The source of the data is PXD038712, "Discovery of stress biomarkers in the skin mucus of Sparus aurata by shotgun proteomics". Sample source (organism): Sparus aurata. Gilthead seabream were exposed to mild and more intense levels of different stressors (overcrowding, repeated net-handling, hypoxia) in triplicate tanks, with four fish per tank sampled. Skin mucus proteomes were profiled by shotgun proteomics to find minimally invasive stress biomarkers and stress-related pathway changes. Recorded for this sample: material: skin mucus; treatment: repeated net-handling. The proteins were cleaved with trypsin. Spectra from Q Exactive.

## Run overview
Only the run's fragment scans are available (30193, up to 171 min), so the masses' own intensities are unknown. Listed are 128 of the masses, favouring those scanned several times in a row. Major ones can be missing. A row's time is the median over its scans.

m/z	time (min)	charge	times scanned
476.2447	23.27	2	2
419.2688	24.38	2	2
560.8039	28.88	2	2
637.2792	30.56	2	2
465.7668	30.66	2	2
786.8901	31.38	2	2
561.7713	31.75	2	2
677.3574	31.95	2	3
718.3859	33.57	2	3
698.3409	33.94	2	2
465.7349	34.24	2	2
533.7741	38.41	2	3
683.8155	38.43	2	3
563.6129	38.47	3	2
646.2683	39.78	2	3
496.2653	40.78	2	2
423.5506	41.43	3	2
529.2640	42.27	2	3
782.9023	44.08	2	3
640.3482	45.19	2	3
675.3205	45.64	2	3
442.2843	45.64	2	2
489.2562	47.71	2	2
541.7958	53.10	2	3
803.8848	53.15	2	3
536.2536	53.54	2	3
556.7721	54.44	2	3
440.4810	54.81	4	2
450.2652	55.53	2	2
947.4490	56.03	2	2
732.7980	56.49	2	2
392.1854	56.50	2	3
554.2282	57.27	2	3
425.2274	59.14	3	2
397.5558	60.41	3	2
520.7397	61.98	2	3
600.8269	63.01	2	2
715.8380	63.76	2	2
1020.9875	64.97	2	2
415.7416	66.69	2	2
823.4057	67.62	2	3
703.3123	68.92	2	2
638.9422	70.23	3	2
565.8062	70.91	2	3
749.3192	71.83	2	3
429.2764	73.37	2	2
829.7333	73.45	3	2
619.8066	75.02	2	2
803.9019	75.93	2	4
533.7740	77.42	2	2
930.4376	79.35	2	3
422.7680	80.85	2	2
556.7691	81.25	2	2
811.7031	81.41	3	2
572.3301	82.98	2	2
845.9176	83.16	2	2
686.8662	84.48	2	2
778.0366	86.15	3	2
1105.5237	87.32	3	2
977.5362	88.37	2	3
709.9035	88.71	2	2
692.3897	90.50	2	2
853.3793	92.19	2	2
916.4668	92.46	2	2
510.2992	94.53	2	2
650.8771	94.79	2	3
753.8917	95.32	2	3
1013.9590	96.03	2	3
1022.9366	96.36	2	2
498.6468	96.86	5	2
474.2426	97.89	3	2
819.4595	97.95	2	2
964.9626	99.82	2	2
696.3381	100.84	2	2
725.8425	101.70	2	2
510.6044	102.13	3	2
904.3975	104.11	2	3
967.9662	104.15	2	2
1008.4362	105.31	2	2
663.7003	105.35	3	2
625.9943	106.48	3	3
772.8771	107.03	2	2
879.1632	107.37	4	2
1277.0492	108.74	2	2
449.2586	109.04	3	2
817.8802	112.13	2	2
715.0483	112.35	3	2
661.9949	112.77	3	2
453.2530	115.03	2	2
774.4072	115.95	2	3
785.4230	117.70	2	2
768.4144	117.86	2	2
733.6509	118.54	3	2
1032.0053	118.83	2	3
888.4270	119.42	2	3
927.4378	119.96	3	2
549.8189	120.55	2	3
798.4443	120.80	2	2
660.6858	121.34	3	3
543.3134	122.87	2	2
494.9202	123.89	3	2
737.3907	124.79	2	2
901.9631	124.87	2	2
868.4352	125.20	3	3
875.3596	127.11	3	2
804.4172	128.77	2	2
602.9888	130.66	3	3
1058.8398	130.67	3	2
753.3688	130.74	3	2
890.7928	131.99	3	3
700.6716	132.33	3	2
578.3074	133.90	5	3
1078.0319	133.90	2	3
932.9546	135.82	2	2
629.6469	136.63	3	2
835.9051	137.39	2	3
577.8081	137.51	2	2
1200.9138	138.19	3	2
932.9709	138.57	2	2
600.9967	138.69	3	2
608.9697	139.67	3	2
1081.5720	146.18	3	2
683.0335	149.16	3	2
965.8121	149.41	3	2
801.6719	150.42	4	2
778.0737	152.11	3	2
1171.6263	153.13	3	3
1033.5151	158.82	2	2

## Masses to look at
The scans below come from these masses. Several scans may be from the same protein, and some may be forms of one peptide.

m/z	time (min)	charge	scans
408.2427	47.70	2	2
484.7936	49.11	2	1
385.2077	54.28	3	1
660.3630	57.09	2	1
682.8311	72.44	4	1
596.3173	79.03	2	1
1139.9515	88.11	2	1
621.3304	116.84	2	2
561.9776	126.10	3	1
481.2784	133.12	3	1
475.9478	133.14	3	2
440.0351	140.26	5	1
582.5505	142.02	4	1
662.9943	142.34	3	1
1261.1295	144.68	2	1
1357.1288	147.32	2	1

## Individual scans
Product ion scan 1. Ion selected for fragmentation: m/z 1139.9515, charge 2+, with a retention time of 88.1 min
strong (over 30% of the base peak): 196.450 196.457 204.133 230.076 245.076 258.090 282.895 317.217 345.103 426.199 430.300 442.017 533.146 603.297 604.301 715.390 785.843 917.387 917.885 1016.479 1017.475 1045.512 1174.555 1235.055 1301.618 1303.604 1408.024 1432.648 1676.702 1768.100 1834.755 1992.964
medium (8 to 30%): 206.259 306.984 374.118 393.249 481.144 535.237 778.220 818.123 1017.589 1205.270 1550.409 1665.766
Rank 1: NDDEEDEEEEGNDAEELLGK
Probability: 0.99
From: FACT complex subunit (SUPT16H, A0A671XDS0)
Identified fragments:
y2 204.133
b2 230.076
y3 317.217
b3 345.103
internal-DEE 374.118
y4 430.300
y10 1045.512
y11 1174.555
y12 1303.604
y13 1432.648
y15 1676.702

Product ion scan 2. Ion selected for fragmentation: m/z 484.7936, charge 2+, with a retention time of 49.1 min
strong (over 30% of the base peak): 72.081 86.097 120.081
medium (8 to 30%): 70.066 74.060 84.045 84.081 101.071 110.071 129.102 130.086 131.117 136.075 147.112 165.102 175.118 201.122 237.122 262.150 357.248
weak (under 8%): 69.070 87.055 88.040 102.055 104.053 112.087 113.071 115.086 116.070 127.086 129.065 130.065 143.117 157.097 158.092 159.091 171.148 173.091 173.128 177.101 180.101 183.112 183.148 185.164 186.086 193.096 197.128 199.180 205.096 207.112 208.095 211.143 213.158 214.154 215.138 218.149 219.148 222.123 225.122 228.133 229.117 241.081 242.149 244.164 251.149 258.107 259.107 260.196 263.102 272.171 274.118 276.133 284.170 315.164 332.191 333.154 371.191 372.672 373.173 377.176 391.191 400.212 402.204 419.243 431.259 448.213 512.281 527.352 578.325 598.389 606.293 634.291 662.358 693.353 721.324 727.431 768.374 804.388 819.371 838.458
Rank 1: IQEAGIPLK
Probability: 0.99
From: Angiotensinogen (AGT, A0A671TR53)
Identified fragments:
P immonium 70.066
E-18 immonium 84.045
K-17 immonium 84.081
L/I immonium 86.097
Q immonium 101.071
E immonium 102.055
y1-18 129.102
y1-17 130.086
y1 147.112
a2 214.154
b2-17 225.122
b2 242.149
internal-EAG 258.107
y2 260.196
y3 357.248
b3 371.191
y8-18(2+) 419.243
y5 527.352
y6 598.389
y7 727.431
y8-17 838.458
Looks chimeric with: FGQWADSR, 2+, precursor 483.72. Ions: y1 175.118, b2 205.096, y2 262.150, b3 333.154, y3 377.176, y4 448.213, y5 634.291, y7 819.371

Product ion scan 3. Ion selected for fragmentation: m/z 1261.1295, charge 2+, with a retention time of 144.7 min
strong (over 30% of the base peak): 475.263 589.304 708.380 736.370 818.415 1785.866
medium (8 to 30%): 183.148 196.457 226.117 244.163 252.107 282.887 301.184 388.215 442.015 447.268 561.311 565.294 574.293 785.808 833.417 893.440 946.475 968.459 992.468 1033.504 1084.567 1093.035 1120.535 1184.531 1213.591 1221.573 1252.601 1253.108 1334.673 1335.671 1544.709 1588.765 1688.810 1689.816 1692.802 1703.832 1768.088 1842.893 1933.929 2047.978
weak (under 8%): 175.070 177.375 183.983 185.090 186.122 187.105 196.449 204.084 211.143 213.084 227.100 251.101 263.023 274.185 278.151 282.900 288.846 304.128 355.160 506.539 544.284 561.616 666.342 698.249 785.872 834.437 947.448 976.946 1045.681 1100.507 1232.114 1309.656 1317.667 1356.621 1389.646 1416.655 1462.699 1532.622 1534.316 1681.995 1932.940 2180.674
Rank 1: (pyro)-QLLHNFPPEQLTSSGAPFWSGPK
Probability: 0.99
From: E1 ubiquitin-activating enzyme (uba1, A0A671UQN0)
Identified fragments:
internal-SS 175.070
internal-GAP 226.117
internal-PE 227.100
y2 244.163
internal-HN 252.107
y3 301.184
internal-PEQ 355.160
y4 388.215
a4 447.268
b4 475.263
a5 561.311
internal-PPEQL 565.294
y5 574.293
b5 589.304
internal-PPEQLT 666.342
a6 708.380
b6 736.370
y7 818.415
b7 833.417
y17(2+) 893.440
y9 946.475
y10 1033.504
y11 1120.535
y12 1221.573
prec-17(2+) 1252.601
prec-17(2+) M+1 1253.108
y13 1334.673
y13 M+1 1335.671
y16 1688.810
y16 M+1 1689.816
b16 1703.832
y17 1785.866
y18 1932.940
y18 M+1 1933.929

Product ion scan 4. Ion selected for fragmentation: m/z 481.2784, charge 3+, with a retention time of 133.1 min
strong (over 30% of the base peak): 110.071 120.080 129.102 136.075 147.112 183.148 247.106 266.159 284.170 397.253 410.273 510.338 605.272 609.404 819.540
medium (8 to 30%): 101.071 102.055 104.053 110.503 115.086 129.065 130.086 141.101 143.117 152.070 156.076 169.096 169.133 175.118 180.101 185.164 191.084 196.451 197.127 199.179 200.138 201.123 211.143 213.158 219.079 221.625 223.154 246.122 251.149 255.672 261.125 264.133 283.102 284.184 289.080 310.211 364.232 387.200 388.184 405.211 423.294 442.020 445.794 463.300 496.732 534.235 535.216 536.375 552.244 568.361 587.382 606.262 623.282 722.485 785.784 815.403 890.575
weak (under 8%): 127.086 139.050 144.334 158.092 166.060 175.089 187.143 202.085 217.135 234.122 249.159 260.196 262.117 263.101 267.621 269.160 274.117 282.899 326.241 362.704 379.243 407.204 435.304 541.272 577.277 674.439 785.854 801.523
Rank 1: QYLM(ox)APLVLLHK
Probability: 0.99
From: Arachidonate 12-lipoxygenase, 12R-type-like (LOC115592157, A0A671WZH0)
Identified fragments:
a1 101.071
M immonium 104.053
H immonium 110.071
y1-18 129.102
y1-17 130.086
Y immonium 136.075
internal-AP-28 141.101
y1 147.112
internal-AP 169.096
internal-PL-28 183.148
internal-LV-28 185.164
internal-M(ox)A-28 191.084
internal-PL 211.143
internal-LV 213.158
internal-M(ox)A 219.079
internal-LH-28 223.154
internal-LH 251.149
y4(2+) 255.672
internal-LM(ox) 261.125
a2 264.133
y2-18 266.159
b2-18 274.117
y2 284.170
internal-PLV 310.211
internal-LVL 326.241
internal-LLH 364.232
y3-18 379.243
b3-18 387.200
b3-17 388.184
y3 397.253
b3 405.211
y7(2+) 410.273
internal-PLVL 423.294
y8(2+) 445.794
internal-VLLH 463.300
y4 510.338
b4-18 534.235
b4-17 535.216
internal-PLVLL 536.375
b4 552.244
b5-18 605.272
y5 609.404
b5 623.282
y6 722.485
b7-18 815.403
y7 819.540
y8 890.575

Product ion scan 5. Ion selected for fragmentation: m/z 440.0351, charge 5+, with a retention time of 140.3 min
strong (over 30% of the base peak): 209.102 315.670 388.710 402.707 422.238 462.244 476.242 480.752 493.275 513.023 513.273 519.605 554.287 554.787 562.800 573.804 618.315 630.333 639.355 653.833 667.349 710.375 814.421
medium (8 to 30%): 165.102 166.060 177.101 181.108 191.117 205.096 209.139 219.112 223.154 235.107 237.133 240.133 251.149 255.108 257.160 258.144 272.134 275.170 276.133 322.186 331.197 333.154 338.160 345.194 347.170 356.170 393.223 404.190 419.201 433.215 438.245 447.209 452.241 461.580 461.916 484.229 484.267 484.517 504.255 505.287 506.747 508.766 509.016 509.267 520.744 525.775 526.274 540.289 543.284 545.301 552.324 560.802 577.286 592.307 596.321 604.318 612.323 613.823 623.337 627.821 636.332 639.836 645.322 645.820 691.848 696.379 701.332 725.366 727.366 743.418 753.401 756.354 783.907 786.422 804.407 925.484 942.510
Rank 1: FDRPGQLHVGFQAIHAFQK
Probability: 0.99
From: E1 ubiquitin-activating enzyme (uba1, A0A671UQN0)
Identified fragments:
a2 235.107
y2-18 257.160
y2-17 258.144
y2 275.170
y5(2+) 315.670
internal-AIH 322.186
internal-GFQ 333.154
internal-FQA 347.170
internal-HAF 356.170
internal-AIHA 393.223
internal-GFQA 404.190
b3 419.201
y3 422.238
y12(3+) 461.580
y12(3+) M+1 461.916
b8(2+) 476.242
internal-HAFQ 484.229
y4 493.275
b9(2+) 525.775
b10(2+) 554.287
b10(2+) M+1 554.787
y10(2+) 573.804
b16(3+) 592.307
y11(2+) 623.337
b11(2+) 627.821
y5 630.333
b12(2+) 691.848
b6 701.332
b13(2+) 727.366
y6 743.418
b14(2+) 783.907
a7 786.422
b7 814.421
y8-17 925.484
y8 942.510

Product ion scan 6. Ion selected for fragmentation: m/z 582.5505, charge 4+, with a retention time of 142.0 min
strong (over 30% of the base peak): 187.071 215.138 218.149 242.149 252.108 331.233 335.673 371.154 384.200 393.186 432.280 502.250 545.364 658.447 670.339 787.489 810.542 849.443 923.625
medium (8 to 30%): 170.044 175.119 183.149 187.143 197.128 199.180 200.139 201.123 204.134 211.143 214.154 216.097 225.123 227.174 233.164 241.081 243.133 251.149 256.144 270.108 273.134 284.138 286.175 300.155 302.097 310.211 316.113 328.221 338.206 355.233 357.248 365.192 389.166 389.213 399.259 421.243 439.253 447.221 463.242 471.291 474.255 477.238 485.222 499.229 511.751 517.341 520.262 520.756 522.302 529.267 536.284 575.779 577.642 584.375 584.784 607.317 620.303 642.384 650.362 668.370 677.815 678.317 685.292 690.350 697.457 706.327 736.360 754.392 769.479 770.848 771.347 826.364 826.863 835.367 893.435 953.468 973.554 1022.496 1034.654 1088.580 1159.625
Rank 1: HNHLPAPWSQADGEELLTLAK
Probability: 0.99
From: E1 ubiquitin-activating enzyme (uba1, A0A671UQN0)
Identified fragments:
internal-LP-28 183.149
internal-AD 187.071
internal-LT-28 187.143
internal-LT-18 197.128
internal-LL-28 199.180
y2-18 200.139
y2-17 201.123
internal-LP 211.143
internal-LT 215.138
internal-SQ 216.097
y2 218.149
internal-EL-18 225.123
internal-LL 227.174
internal-EL 243.133
internal-HL 251.149
b2 252.108
internal-PW-28 256.144
internal-PW 284.138
internal-TLA 286.175
b5(2+) 300.155
internal-DGE 302.097
internal-LLT-18 310.211
internal-GEE 316.113
internal-LLT 328.221
y3 331.233
b6(2+) 335.673
internal-NHL 365.192
b3-18 371.154
b7(2+) 384.200
b3 389.166
internal-LTLA 399.259
y4 432.280
a4 474.255
b8(2+) 477.238
b4-17 485.222
internal-PWSQ 499.229
b4 502.250
b9-18(2+) 511.751
b9(2+) 520.756
y10-17(2+) 536.284
y5 545.364
b10-18(2+) 575.779
b10(2+) 584.784
b11(2+) 620.303
y6 658.447
b6 670.339
b12(2+) 677.815
b12(2+) M+1 678.317
internal-PWSQAD 685.292
b13(2+) 706.327
y7-18 769.479
b14(2+) 770.848
b14(2+) M+1 771.347
y7 787.489
b15-18(2+) 826.364
b15-17(2+) 826.863
b15(2+) 835.367
b8 953.468
y9 973.554
b9-18 1022.496
y10 1088.580
y11 1159.625

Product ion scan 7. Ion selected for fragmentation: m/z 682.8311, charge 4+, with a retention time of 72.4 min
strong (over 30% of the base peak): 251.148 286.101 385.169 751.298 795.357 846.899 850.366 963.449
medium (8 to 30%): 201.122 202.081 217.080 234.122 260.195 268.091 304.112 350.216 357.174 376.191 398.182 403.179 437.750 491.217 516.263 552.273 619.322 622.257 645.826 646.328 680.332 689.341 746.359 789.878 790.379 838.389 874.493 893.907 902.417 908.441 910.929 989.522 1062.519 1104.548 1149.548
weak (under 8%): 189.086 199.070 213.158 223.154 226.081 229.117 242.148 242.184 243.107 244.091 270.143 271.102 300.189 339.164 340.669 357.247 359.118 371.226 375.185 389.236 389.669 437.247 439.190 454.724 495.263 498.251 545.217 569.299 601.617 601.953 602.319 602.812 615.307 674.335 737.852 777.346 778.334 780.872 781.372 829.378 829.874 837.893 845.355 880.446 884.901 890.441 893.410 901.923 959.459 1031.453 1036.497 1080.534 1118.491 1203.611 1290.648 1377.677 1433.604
Rank 1: IHVSDQDLQNSNSSVDDSRLEELK
Probability: 0.99
From: E1 ubiquitin-activating enzyme (uba1, A0A671UQN0)
Identified fragments:
internal-DL-28 201.122
internal-NS 202.081
a2 223.154
internal-DL 229.117
internal-LQ 242.148
y2-18 242.184
internal-QN 243.107
internal-DQ 244.091
b2 251.148
y2 260.195
b6(2+) 340.669
b3 350.216
internal-QDL 357.174
internal-DQD 359.118
y3-18 371.226
y3 389.236
b7-17(2+) 389.669
b7(2+) 398.182
b4 437.247
y7(2+) 437.750
internal-HVSD 439.190
b8(2+) 454.724
y8(2+) 495.263
b5 552.273
y11(2+) 645.826
y11(2+) M+1 646.328
b6 680.332
y12(2+) 689.341
y13-17(2+) 737.852
y13(2+) 746.359
b7-18 777.346
b7-17 778.334
y14-18(2+) 780.872
y14-17(2+) 781.372
y14(2+) 789.878
y14(2+) M+1 790.379
b7 795.357
y15-18(2+) 837.893
y15-17(2+) 838.389
y15(2+) 846.899
y7 874.493
a8 880.446
y16-18(2+) 901.923
y16-17(2+) 902.417
b8 908.441
y16(2+) 910.929
y8 989.522
b9 1036.497
y9 1104.548
y10 1203.611
y11 1290.648
y12 1377.677
Looks chimeric with: DTSVIVEMDNSR, 2+, precursor 683.32. Ions: b2 217.080, b3 304.112, y3 376.191, b4 403.179, y4 491.217, b5 516.263, y5 622.257, y6 751.298, y7 850.366, y8 963.449, y9 1062.519, y10 1149.548

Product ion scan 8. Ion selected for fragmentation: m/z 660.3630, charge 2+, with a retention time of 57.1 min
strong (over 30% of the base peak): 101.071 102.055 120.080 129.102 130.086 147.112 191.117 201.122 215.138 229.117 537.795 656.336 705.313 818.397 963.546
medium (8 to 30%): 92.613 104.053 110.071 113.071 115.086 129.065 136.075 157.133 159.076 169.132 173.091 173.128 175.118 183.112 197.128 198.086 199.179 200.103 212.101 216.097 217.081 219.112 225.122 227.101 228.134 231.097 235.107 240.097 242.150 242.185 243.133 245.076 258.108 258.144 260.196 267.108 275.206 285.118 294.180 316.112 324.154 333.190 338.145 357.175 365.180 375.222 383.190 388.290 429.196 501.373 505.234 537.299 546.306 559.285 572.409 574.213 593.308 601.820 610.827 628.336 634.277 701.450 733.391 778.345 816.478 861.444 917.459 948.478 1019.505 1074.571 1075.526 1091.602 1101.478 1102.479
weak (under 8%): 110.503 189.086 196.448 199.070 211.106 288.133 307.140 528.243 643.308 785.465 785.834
Rank 1: VEQFDEALIKK
Probability: 0.99
From: E1 ubiquitin-activating enzyme (uba1, A0A671UQN0)
Identified fragments:
Q immonium 101.071
E immonium 102.055
F immonium 120.080
y1-18 129.102
y1-17 130.086
y1 147.112
a2 201.122
b2-18 211.106
b2 229.117
y2 275.206
internal-DEA 316.112
b3 357.175
y3 388.290
internal-DEAL 429.196
y4 501.373
y9-18(2+) 537.299
y9-17(2+) 537.795
y9(2+) 546.306
y5 572.409
y10-18(2+) 601.820
y10(2+) 610.827
y6 701.450
y7 816.478
y8 963.546
y9-17 1074.571
y9 1091.602

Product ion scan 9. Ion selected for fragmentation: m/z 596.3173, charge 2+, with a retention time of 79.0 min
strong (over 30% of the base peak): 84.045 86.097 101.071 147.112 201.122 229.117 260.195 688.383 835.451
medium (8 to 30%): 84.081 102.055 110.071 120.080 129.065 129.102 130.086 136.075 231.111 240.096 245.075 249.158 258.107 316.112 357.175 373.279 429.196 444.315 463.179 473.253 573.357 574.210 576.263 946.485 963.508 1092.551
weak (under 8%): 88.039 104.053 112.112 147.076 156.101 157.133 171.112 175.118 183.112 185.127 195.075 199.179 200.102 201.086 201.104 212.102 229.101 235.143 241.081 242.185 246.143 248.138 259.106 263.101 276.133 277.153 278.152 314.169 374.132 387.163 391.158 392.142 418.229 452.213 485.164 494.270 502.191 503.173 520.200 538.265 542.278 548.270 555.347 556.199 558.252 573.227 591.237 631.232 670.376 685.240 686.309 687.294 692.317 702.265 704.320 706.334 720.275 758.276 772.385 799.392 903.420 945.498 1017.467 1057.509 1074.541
Compared with scan 8, this peptide measures about 128.09 Da lighter. Shared peaks include that scan's b2, b3 and y1. Shifted by that mass: scan 8's y3 to 260.195 (y2 here), y4 to 373.279 (y3 here), y5 to 444.315 (y4 here), y6 to 573.357 (y5 here), y7 to 688.383 (y6 here).
Rank 1: VEQFDEALIK
Probability: 0.99
From: E1 ubiquitin-activating enzyme (uba1, A0A671UQN0)
Identified fragments:
E-18 immonium 84.045
K-17 immonium 84.081
L/I immonium 86.097
D immonium 88.039
Q immonium 101.071
E immonium 102.055
F immonium 120.080
y1-18 129.102
y1-17 130.086
y1 147.112
internal-AL-28 157.133
internal-AL 185.127
internal-EA 201.086
a2 201.122
b2 229.117
internal-EQ-18 240.096
y2-18 242.185
internal-DE 245.075
internal-QF-28 248.138
internal-EQ 258.107
y2 260.195
internal-FD 263.101
internal-QF 276.133
internal-EAL 314.169
internal-DEA 316.112
b3 357.175
y3 373.279
internal-FDE-18 374.132
internal-QFD 391.158
internal-FDE 392.142
y7(2+) 418.229
internal-DEAL 429.196
y4 444.315
internal-FDEA 463.179
y8-18(2+) 473.253
internal-EQFD 520.200
y9-17(2+) 538.265
y5-18 555.347
y5 573.357
y6-18 670.376
y6 688.383
y7 835.451
y8-18 945.498
y8-17 946.485
y8 963.508
y9-18 1074.541
y9 1092.551

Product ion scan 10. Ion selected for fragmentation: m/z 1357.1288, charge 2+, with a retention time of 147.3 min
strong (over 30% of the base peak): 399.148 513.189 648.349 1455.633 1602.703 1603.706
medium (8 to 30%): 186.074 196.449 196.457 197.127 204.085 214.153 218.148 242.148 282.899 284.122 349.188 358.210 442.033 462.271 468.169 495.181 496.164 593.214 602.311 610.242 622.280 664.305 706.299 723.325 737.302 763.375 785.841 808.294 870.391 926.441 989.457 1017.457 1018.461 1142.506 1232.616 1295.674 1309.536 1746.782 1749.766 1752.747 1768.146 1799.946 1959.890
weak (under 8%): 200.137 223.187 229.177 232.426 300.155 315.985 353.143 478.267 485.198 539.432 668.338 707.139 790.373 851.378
Rank 1: QIPADDNPIFFPTDSEYDWLMAK
Probability: 0.99
From: Arachidonate 12-lipoxygenase, 12R-type-like (LOC115592157, A0A671WZH0)
Identified fragments:
y2-18 200.137
a2 214.153
y2 218.148
b2 242.148
internal-PAD 284.122
y3 349.188
internal-PIF 358.210
internal-PADD 399.148
y4 462.271
internal-PADDN 513.189
internal-PADDNP 610.242
b6-18 622.280
y5 648.349
b7-17 737.302
y6 763.375
b8 851.378
y7 926.441
y9 1142.506
y12 1455.633
y13 1602.703
y13 M+1 1603.706
y14 1749.766
y16 1959.890

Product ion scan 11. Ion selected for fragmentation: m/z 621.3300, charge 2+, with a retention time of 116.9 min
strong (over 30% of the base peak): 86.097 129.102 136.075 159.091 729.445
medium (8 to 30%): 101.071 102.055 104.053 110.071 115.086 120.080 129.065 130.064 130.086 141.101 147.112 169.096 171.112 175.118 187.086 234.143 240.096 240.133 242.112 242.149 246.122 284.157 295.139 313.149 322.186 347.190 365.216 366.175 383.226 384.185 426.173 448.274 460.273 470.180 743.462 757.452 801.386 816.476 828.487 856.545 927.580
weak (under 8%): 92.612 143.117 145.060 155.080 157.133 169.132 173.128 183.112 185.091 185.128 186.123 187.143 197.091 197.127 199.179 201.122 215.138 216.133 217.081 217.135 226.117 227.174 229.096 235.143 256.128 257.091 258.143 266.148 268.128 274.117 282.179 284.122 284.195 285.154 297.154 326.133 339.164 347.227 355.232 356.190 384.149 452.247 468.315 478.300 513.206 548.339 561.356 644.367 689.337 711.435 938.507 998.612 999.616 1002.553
Rank 1: (pyro)-QQWSPALTISK
Probability: 0.99
From: E2 ubiquitin-conjugating enzyme (UBE2D1, A0A671YZP1)
Identified fragments:
L/I immonium 86.097
Q immonium 101.071
y1-18 129.102
y1-17 130.086
y1 147.112
W immonium 159.091
y2-18 216.133
y2 234.143
b2 240.096
internal-SPA 256.128
internal-PAL 282.179
y3 347.227
internal-PALT 383.226
b3 426.173
y4 448.274
b4 513.206
y5 561.356
y7-18 711.435
y7 729.445
y8 816.476
y9 1002.553
Looks chimeric with: SGPAAIGILLAEK, 2+, precursor 620.37. Ions: b2 145.060, b3 242.112, b4 313.149, y3 347.190, b5 384.185, y4 460.273, y7 743.462, y8 856.545, y9 927.580, y10 998.612

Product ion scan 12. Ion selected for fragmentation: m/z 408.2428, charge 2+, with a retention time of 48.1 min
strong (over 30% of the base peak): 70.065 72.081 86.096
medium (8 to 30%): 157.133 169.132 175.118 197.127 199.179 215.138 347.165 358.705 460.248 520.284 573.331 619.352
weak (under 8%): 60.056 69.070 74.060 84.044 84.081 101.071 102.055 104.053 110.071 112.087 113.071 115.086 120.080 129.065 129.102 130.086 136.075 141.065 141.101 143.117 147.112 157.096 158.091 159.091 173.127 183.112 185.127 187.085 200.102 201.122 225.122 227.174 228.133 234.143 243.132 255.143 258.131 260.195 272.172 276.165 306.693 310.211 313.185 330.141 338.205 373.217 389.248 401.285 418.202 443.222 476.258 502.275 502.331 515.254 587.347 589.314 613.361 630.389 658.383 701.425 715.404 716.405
Rank 1: VPVFTPR
Probability: 0.99
From: E1 ubiquitin-activating enzyme (uba1, A0A671UQN0)
Identified fragments:
P immonium 70.065
V immonium 72.081
T immonium 74.060
R-17 immonium 112.087
F immonium 120.080
y1-17 158.091
a2 169.132
y1 175.118
b2 197.127
y2-17 255.143
y2 272.172
y6(2+) 358.705
y3 373.217
y4-18 502.275
y4 520.284
y5 619.352
y6 716.405

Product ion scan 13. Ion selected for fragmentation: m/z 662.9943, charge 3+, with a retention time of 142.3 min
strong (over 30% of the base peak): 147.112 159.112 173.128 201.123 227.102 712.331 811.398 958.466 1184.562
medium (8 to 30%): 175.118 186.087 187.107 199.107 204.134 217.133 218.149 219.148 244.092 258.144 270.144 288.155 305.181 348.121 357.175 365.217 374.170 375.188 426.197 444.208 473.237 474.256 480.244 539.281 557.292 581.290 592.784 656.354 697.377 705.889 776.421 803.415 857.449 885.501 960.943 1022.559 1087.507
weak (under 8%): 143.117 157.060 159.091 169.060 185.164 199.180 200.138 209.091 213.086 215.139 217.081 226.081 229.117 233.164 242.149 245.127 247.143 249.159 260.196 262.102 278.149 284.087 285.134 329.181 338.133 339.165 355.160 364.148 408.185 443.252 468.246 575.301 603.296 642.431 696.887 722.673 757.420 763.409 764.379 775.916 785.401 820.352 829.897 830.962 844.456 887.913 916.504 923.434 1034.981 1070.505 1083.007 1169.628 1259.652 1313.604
Rank 1: SISSSLVEPEFVMTDFAK
Probability: 0.99
From: E1 ubiquitin-activating enzyme (uba1, A0A671UQN0)
Identified fragments:
y1 147.112
a2 173.128
internal-EP-28 199.107
y2-18 200.138
b2 201.123
internal-EP-18 209.091
internal-TD 217.081
y2 218.149
internal-FV-28 219.148
internal-EP 227.102
internal-VE 229.117
internal-SSS-18 244.092
internal-FV 247.143
internal-SSS 262.102
b3-18 270.144
b3 288.155
internal-MTD 348.121
b4-18 357.175
internal-TDF 364.148
y3 365.217
internal-PEF 374.170
b4 375.188
b5-18 444.208
internal-PEFV 473.237
y4 480.244
b6-18 557.292
b6 575.301
y5 581.290
y10(2+) 592.784
b7-18 656.354
y6 712.331
b8-18 785.401
b8 803.415
y7 811.398
y8 958.466
y9 1087.507
y10 1184.562
y11 1313.604

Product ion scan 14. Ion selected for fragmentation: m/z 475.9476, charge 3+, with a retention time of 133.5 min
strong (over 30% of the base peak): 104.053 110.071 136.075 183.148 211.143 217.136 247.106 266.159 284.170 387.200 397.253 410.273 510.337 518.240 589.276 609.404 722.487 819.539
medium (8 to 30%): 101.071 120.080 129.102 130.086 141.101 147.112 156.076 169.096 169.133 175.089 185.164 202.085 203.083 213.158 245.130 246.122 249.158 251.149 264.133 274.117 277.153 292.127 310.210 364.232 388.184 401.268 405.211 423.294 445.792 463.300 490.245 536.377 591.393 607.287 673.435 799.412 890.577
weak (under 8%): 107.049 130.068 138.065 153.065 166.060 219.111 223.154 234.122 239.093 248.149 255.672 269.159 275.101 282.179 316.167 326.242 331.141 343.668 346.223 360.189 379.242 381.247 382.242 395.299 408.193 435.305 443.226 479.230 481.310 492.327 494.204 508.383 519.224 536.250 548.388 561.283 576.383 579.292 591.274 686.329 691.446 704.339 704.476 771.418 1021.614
Compared with scan 4, the neutral mass is about 15.99 Da lighter. Shared peaks include that scan's y4, y4(2+), y5, y6, y7, y7(2+), y8 and y8(2+). Shifted by that mass: that scan's b4 to 536.250, b5 to 607.287.
Rank 1: QYLMAPLVLLHK
Probability: 0.99
From: Arachidonate 12-lipoxygenase, 12R-type-like (LOC115592157, A0A671WZH0)
Identified fragments:
a1 101.071
M immonium 104.053
H immonium 110.071
y1-18 129.102
y1-17 130.086
Y immonium 136.075
internal-AP-28 141.101
y1 147.112
internal-AP 169.096
internal-MA-28 175.089
internal-PL-28 183.148
internal-LV-28 185.164
internal-MA 203.083
internal-PL 211.143
internal-LV 213.158
internal-LM-28 217.136
internal-LH-28 223.154
internal-LM 245.130
internal-YL-28 249.158
internal-LH 251.149
y4(2+) 255.672
a2 264.133
y2-18 266.159
b2-18 274.117
b2-17 275.101
internal-YL 277.153
internal-APL 282.179
y2 284.170
b2 292.127
internal-PLV 310.210
internal-LMA 316.167
internal-LVL 326.242
internal-LLH 364.232
y3-18 379.242
internal-APLV 381.247
b3-18 387.200
b3-17 388.184
y3 397.253
b3 405.211
internal-YLM 408.193
y7(2+) 410.273
internal-PLVL 423.294
y8(2+) 445.792
internal-VLLH 463.300
internal-YLMA 479.230
y4-18 492.327
y4 510.337
b4-18 518.240
b4-17 519.224
b4 536.250
internal-PLVLL 536.377
a5 579.292
b5-18 589.276
b5 607.287
y5 609.404
internal-PLVLLH 673.435
b6-18 686.329
b6 704.339
y6 722.487
b7-18 799.412
y7 819.539
y8 890.577
y9 1021.614

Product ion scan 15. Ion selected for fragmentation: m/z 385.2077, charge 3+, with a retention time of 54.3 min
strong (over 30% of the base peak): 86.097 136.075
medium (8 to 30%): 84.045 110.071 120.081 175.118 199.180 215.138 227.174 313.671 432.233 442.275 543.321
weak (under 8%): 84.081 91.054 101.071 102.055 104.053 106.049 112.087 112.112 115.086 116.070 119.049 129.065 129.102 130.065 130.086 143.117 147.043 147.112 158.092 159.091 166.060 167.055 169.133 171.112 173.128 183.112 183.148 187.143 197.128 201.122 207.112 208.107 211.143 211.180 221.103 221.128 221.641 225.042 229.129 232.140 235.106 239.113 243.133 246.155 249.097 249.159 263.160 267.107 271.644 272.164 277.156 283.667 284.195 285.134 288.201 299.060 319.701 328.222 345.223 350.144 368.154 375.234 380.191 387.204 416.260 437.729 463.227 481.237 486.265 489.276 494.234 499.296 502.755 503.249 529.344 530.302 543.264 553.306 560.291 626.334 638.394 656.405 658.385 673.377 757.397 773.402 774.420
Rank 1: IEHTLQWAR
Probability: 0.50
Other candidates: IEHTIQWAR 0.50
From: E1 ubiquitin-activating enzyme (uba1, A0A671UQN0)
Identified fragments for the leading candidate:
E-18 immonium 84.045
L/I immonium 86.097
Q immonium 101.071
E immonium 102.055
H immonium 110.071
R-17 immonium 112.087
y1-17 158.092
W immonium 159.091
y1 175.118
y3-17(2+) 208.107
a2 215.138
y2-17 229.129
b2 243.133
y2 246.155
internal-EHT-18 350.144
internal-EHT 368.154
b3 380.191
y3 432.233
b4-18 463.227
b4 481.237
y4-17 543.264
y4 560.291
y5 673.377
y6-17 757.397
y6 774.420
Looks chimeric with: YLTFHNTVR, 3+, precursor 384.20. Ions: y3 375.234, y4 489.276, y5 626.334, y6 773.402

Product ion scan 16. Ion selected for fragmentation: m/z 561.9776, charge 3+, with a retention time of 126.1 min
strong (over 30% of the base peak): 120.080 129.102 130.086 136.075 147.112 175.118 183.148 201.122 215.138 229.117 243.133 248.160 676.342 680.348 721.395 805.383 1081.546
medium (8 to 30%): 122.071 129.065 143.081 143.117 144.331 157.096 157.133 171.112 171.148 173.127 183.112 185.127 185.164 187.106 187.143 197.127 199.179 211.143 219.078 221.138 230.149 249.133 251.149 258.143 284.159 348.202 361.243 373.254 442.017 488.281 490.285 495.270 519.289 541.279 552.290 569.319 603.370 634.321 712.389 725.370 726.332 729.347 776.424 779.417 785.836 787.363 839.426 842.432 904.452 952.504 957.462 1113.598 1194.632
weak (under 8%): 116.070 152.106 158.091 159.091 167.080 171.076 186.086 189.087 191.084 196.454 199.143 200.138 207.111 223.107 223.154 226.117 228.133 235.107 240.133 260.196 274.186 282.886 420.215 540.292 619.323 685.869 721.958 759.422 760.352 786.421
Rank 1: LEPRVEEDLLELTK
Probability: 0.85
Other candidates: LEPRVEDELLELTK 0.05
From: Receptor (TNFRSF)-interacting serine-threonine kinase 1, like (ripk1l, A0A671Y7F5)
Identified fragments for the leading candidate:
y2-17(2+) 116.070
y1-18 129.102
y1-17 130.086
y1 147.112
a2 215.138
y2-18 230.149
b4-17(2+) 240.133
b2 243.133
y2 248.160
y3 361.243
y4 490.285
b9(2+) 541.279
y5 603.370
y12-18(2+) 712.389
y12(2+) 721.395
b9 1081.546
b10 1194.632

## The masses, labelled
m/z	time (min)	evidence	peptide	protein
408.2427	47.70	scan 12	VPVFTPR	uba1
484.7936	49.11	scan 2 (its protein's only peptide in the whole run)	IQEAGIPLK	AGT (rests on one peptide)
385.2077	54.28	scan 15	IEHTLQWAR (I or L uncertain)	uba1
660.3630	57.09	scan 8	VEQFDEALIKK	uba1
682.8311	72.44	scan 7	IHVSDQDLQNSNSSVDDSRLEELK	uba1
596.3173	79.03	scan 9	VEQFDEALIK	uba1
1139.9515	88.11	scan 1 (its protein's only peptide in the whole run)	NDDEEDEEEEGNDAEELLGK	SUPT16H (rests on one peptide)
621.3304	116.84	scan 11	(pyro)-QQWSPALTISK	UBE2D1
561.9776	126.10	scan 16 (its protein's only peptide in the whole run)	LEPRVEEDLLELTK	ripk1l (rests on one peptide)
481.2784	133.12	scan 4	QYLM(ox)APLVLLHK	Arachidonate 12-lipoxygenase, 12R-type-like (A0A671WZH0)
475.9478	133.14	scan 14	QYLMAPLVLLHK	Arachidonate 12-lipoxygenase, 12R-type-like (A0A671WZH0)
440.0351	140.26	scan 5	FDRPGQLHVGFQAIHAFQK	uba1
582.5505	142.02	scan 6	HNHLPAPWSQADGEELLTLAK	uba1
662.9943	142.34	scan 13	SISSSLVEPEFVMTDFAK	uba1
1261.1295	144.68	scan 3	(pyro)-QLLHNFPPEQLTSSGAPFWSGPK	uba1
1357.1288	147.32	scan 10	QIPADDNPIFFPTDSEYDWLMAK	Arachidonate 12-lipoxygenase, 12R-type-like (A0A671WZH0)

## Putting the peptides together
- Scans 3, 5, 6, 7, 8, 9, 12, 13 and 15: 9 peptides of E1 ubiquitin-activating enzyme (uba1, A0A671UQN0). These scans cover residues 338-374, 376-396, 408-418, 674-682, 757-779, 829-835 and 840-863 of its 1090 residues.
- Scans 4, 10 and 14: 2 peptides of Arachidonate 12-lipoxygenase, 12R-type-like (LOC115592157, A0A671WZH0). These scans cover residues 303-314 and 329-351 of its 670 residues.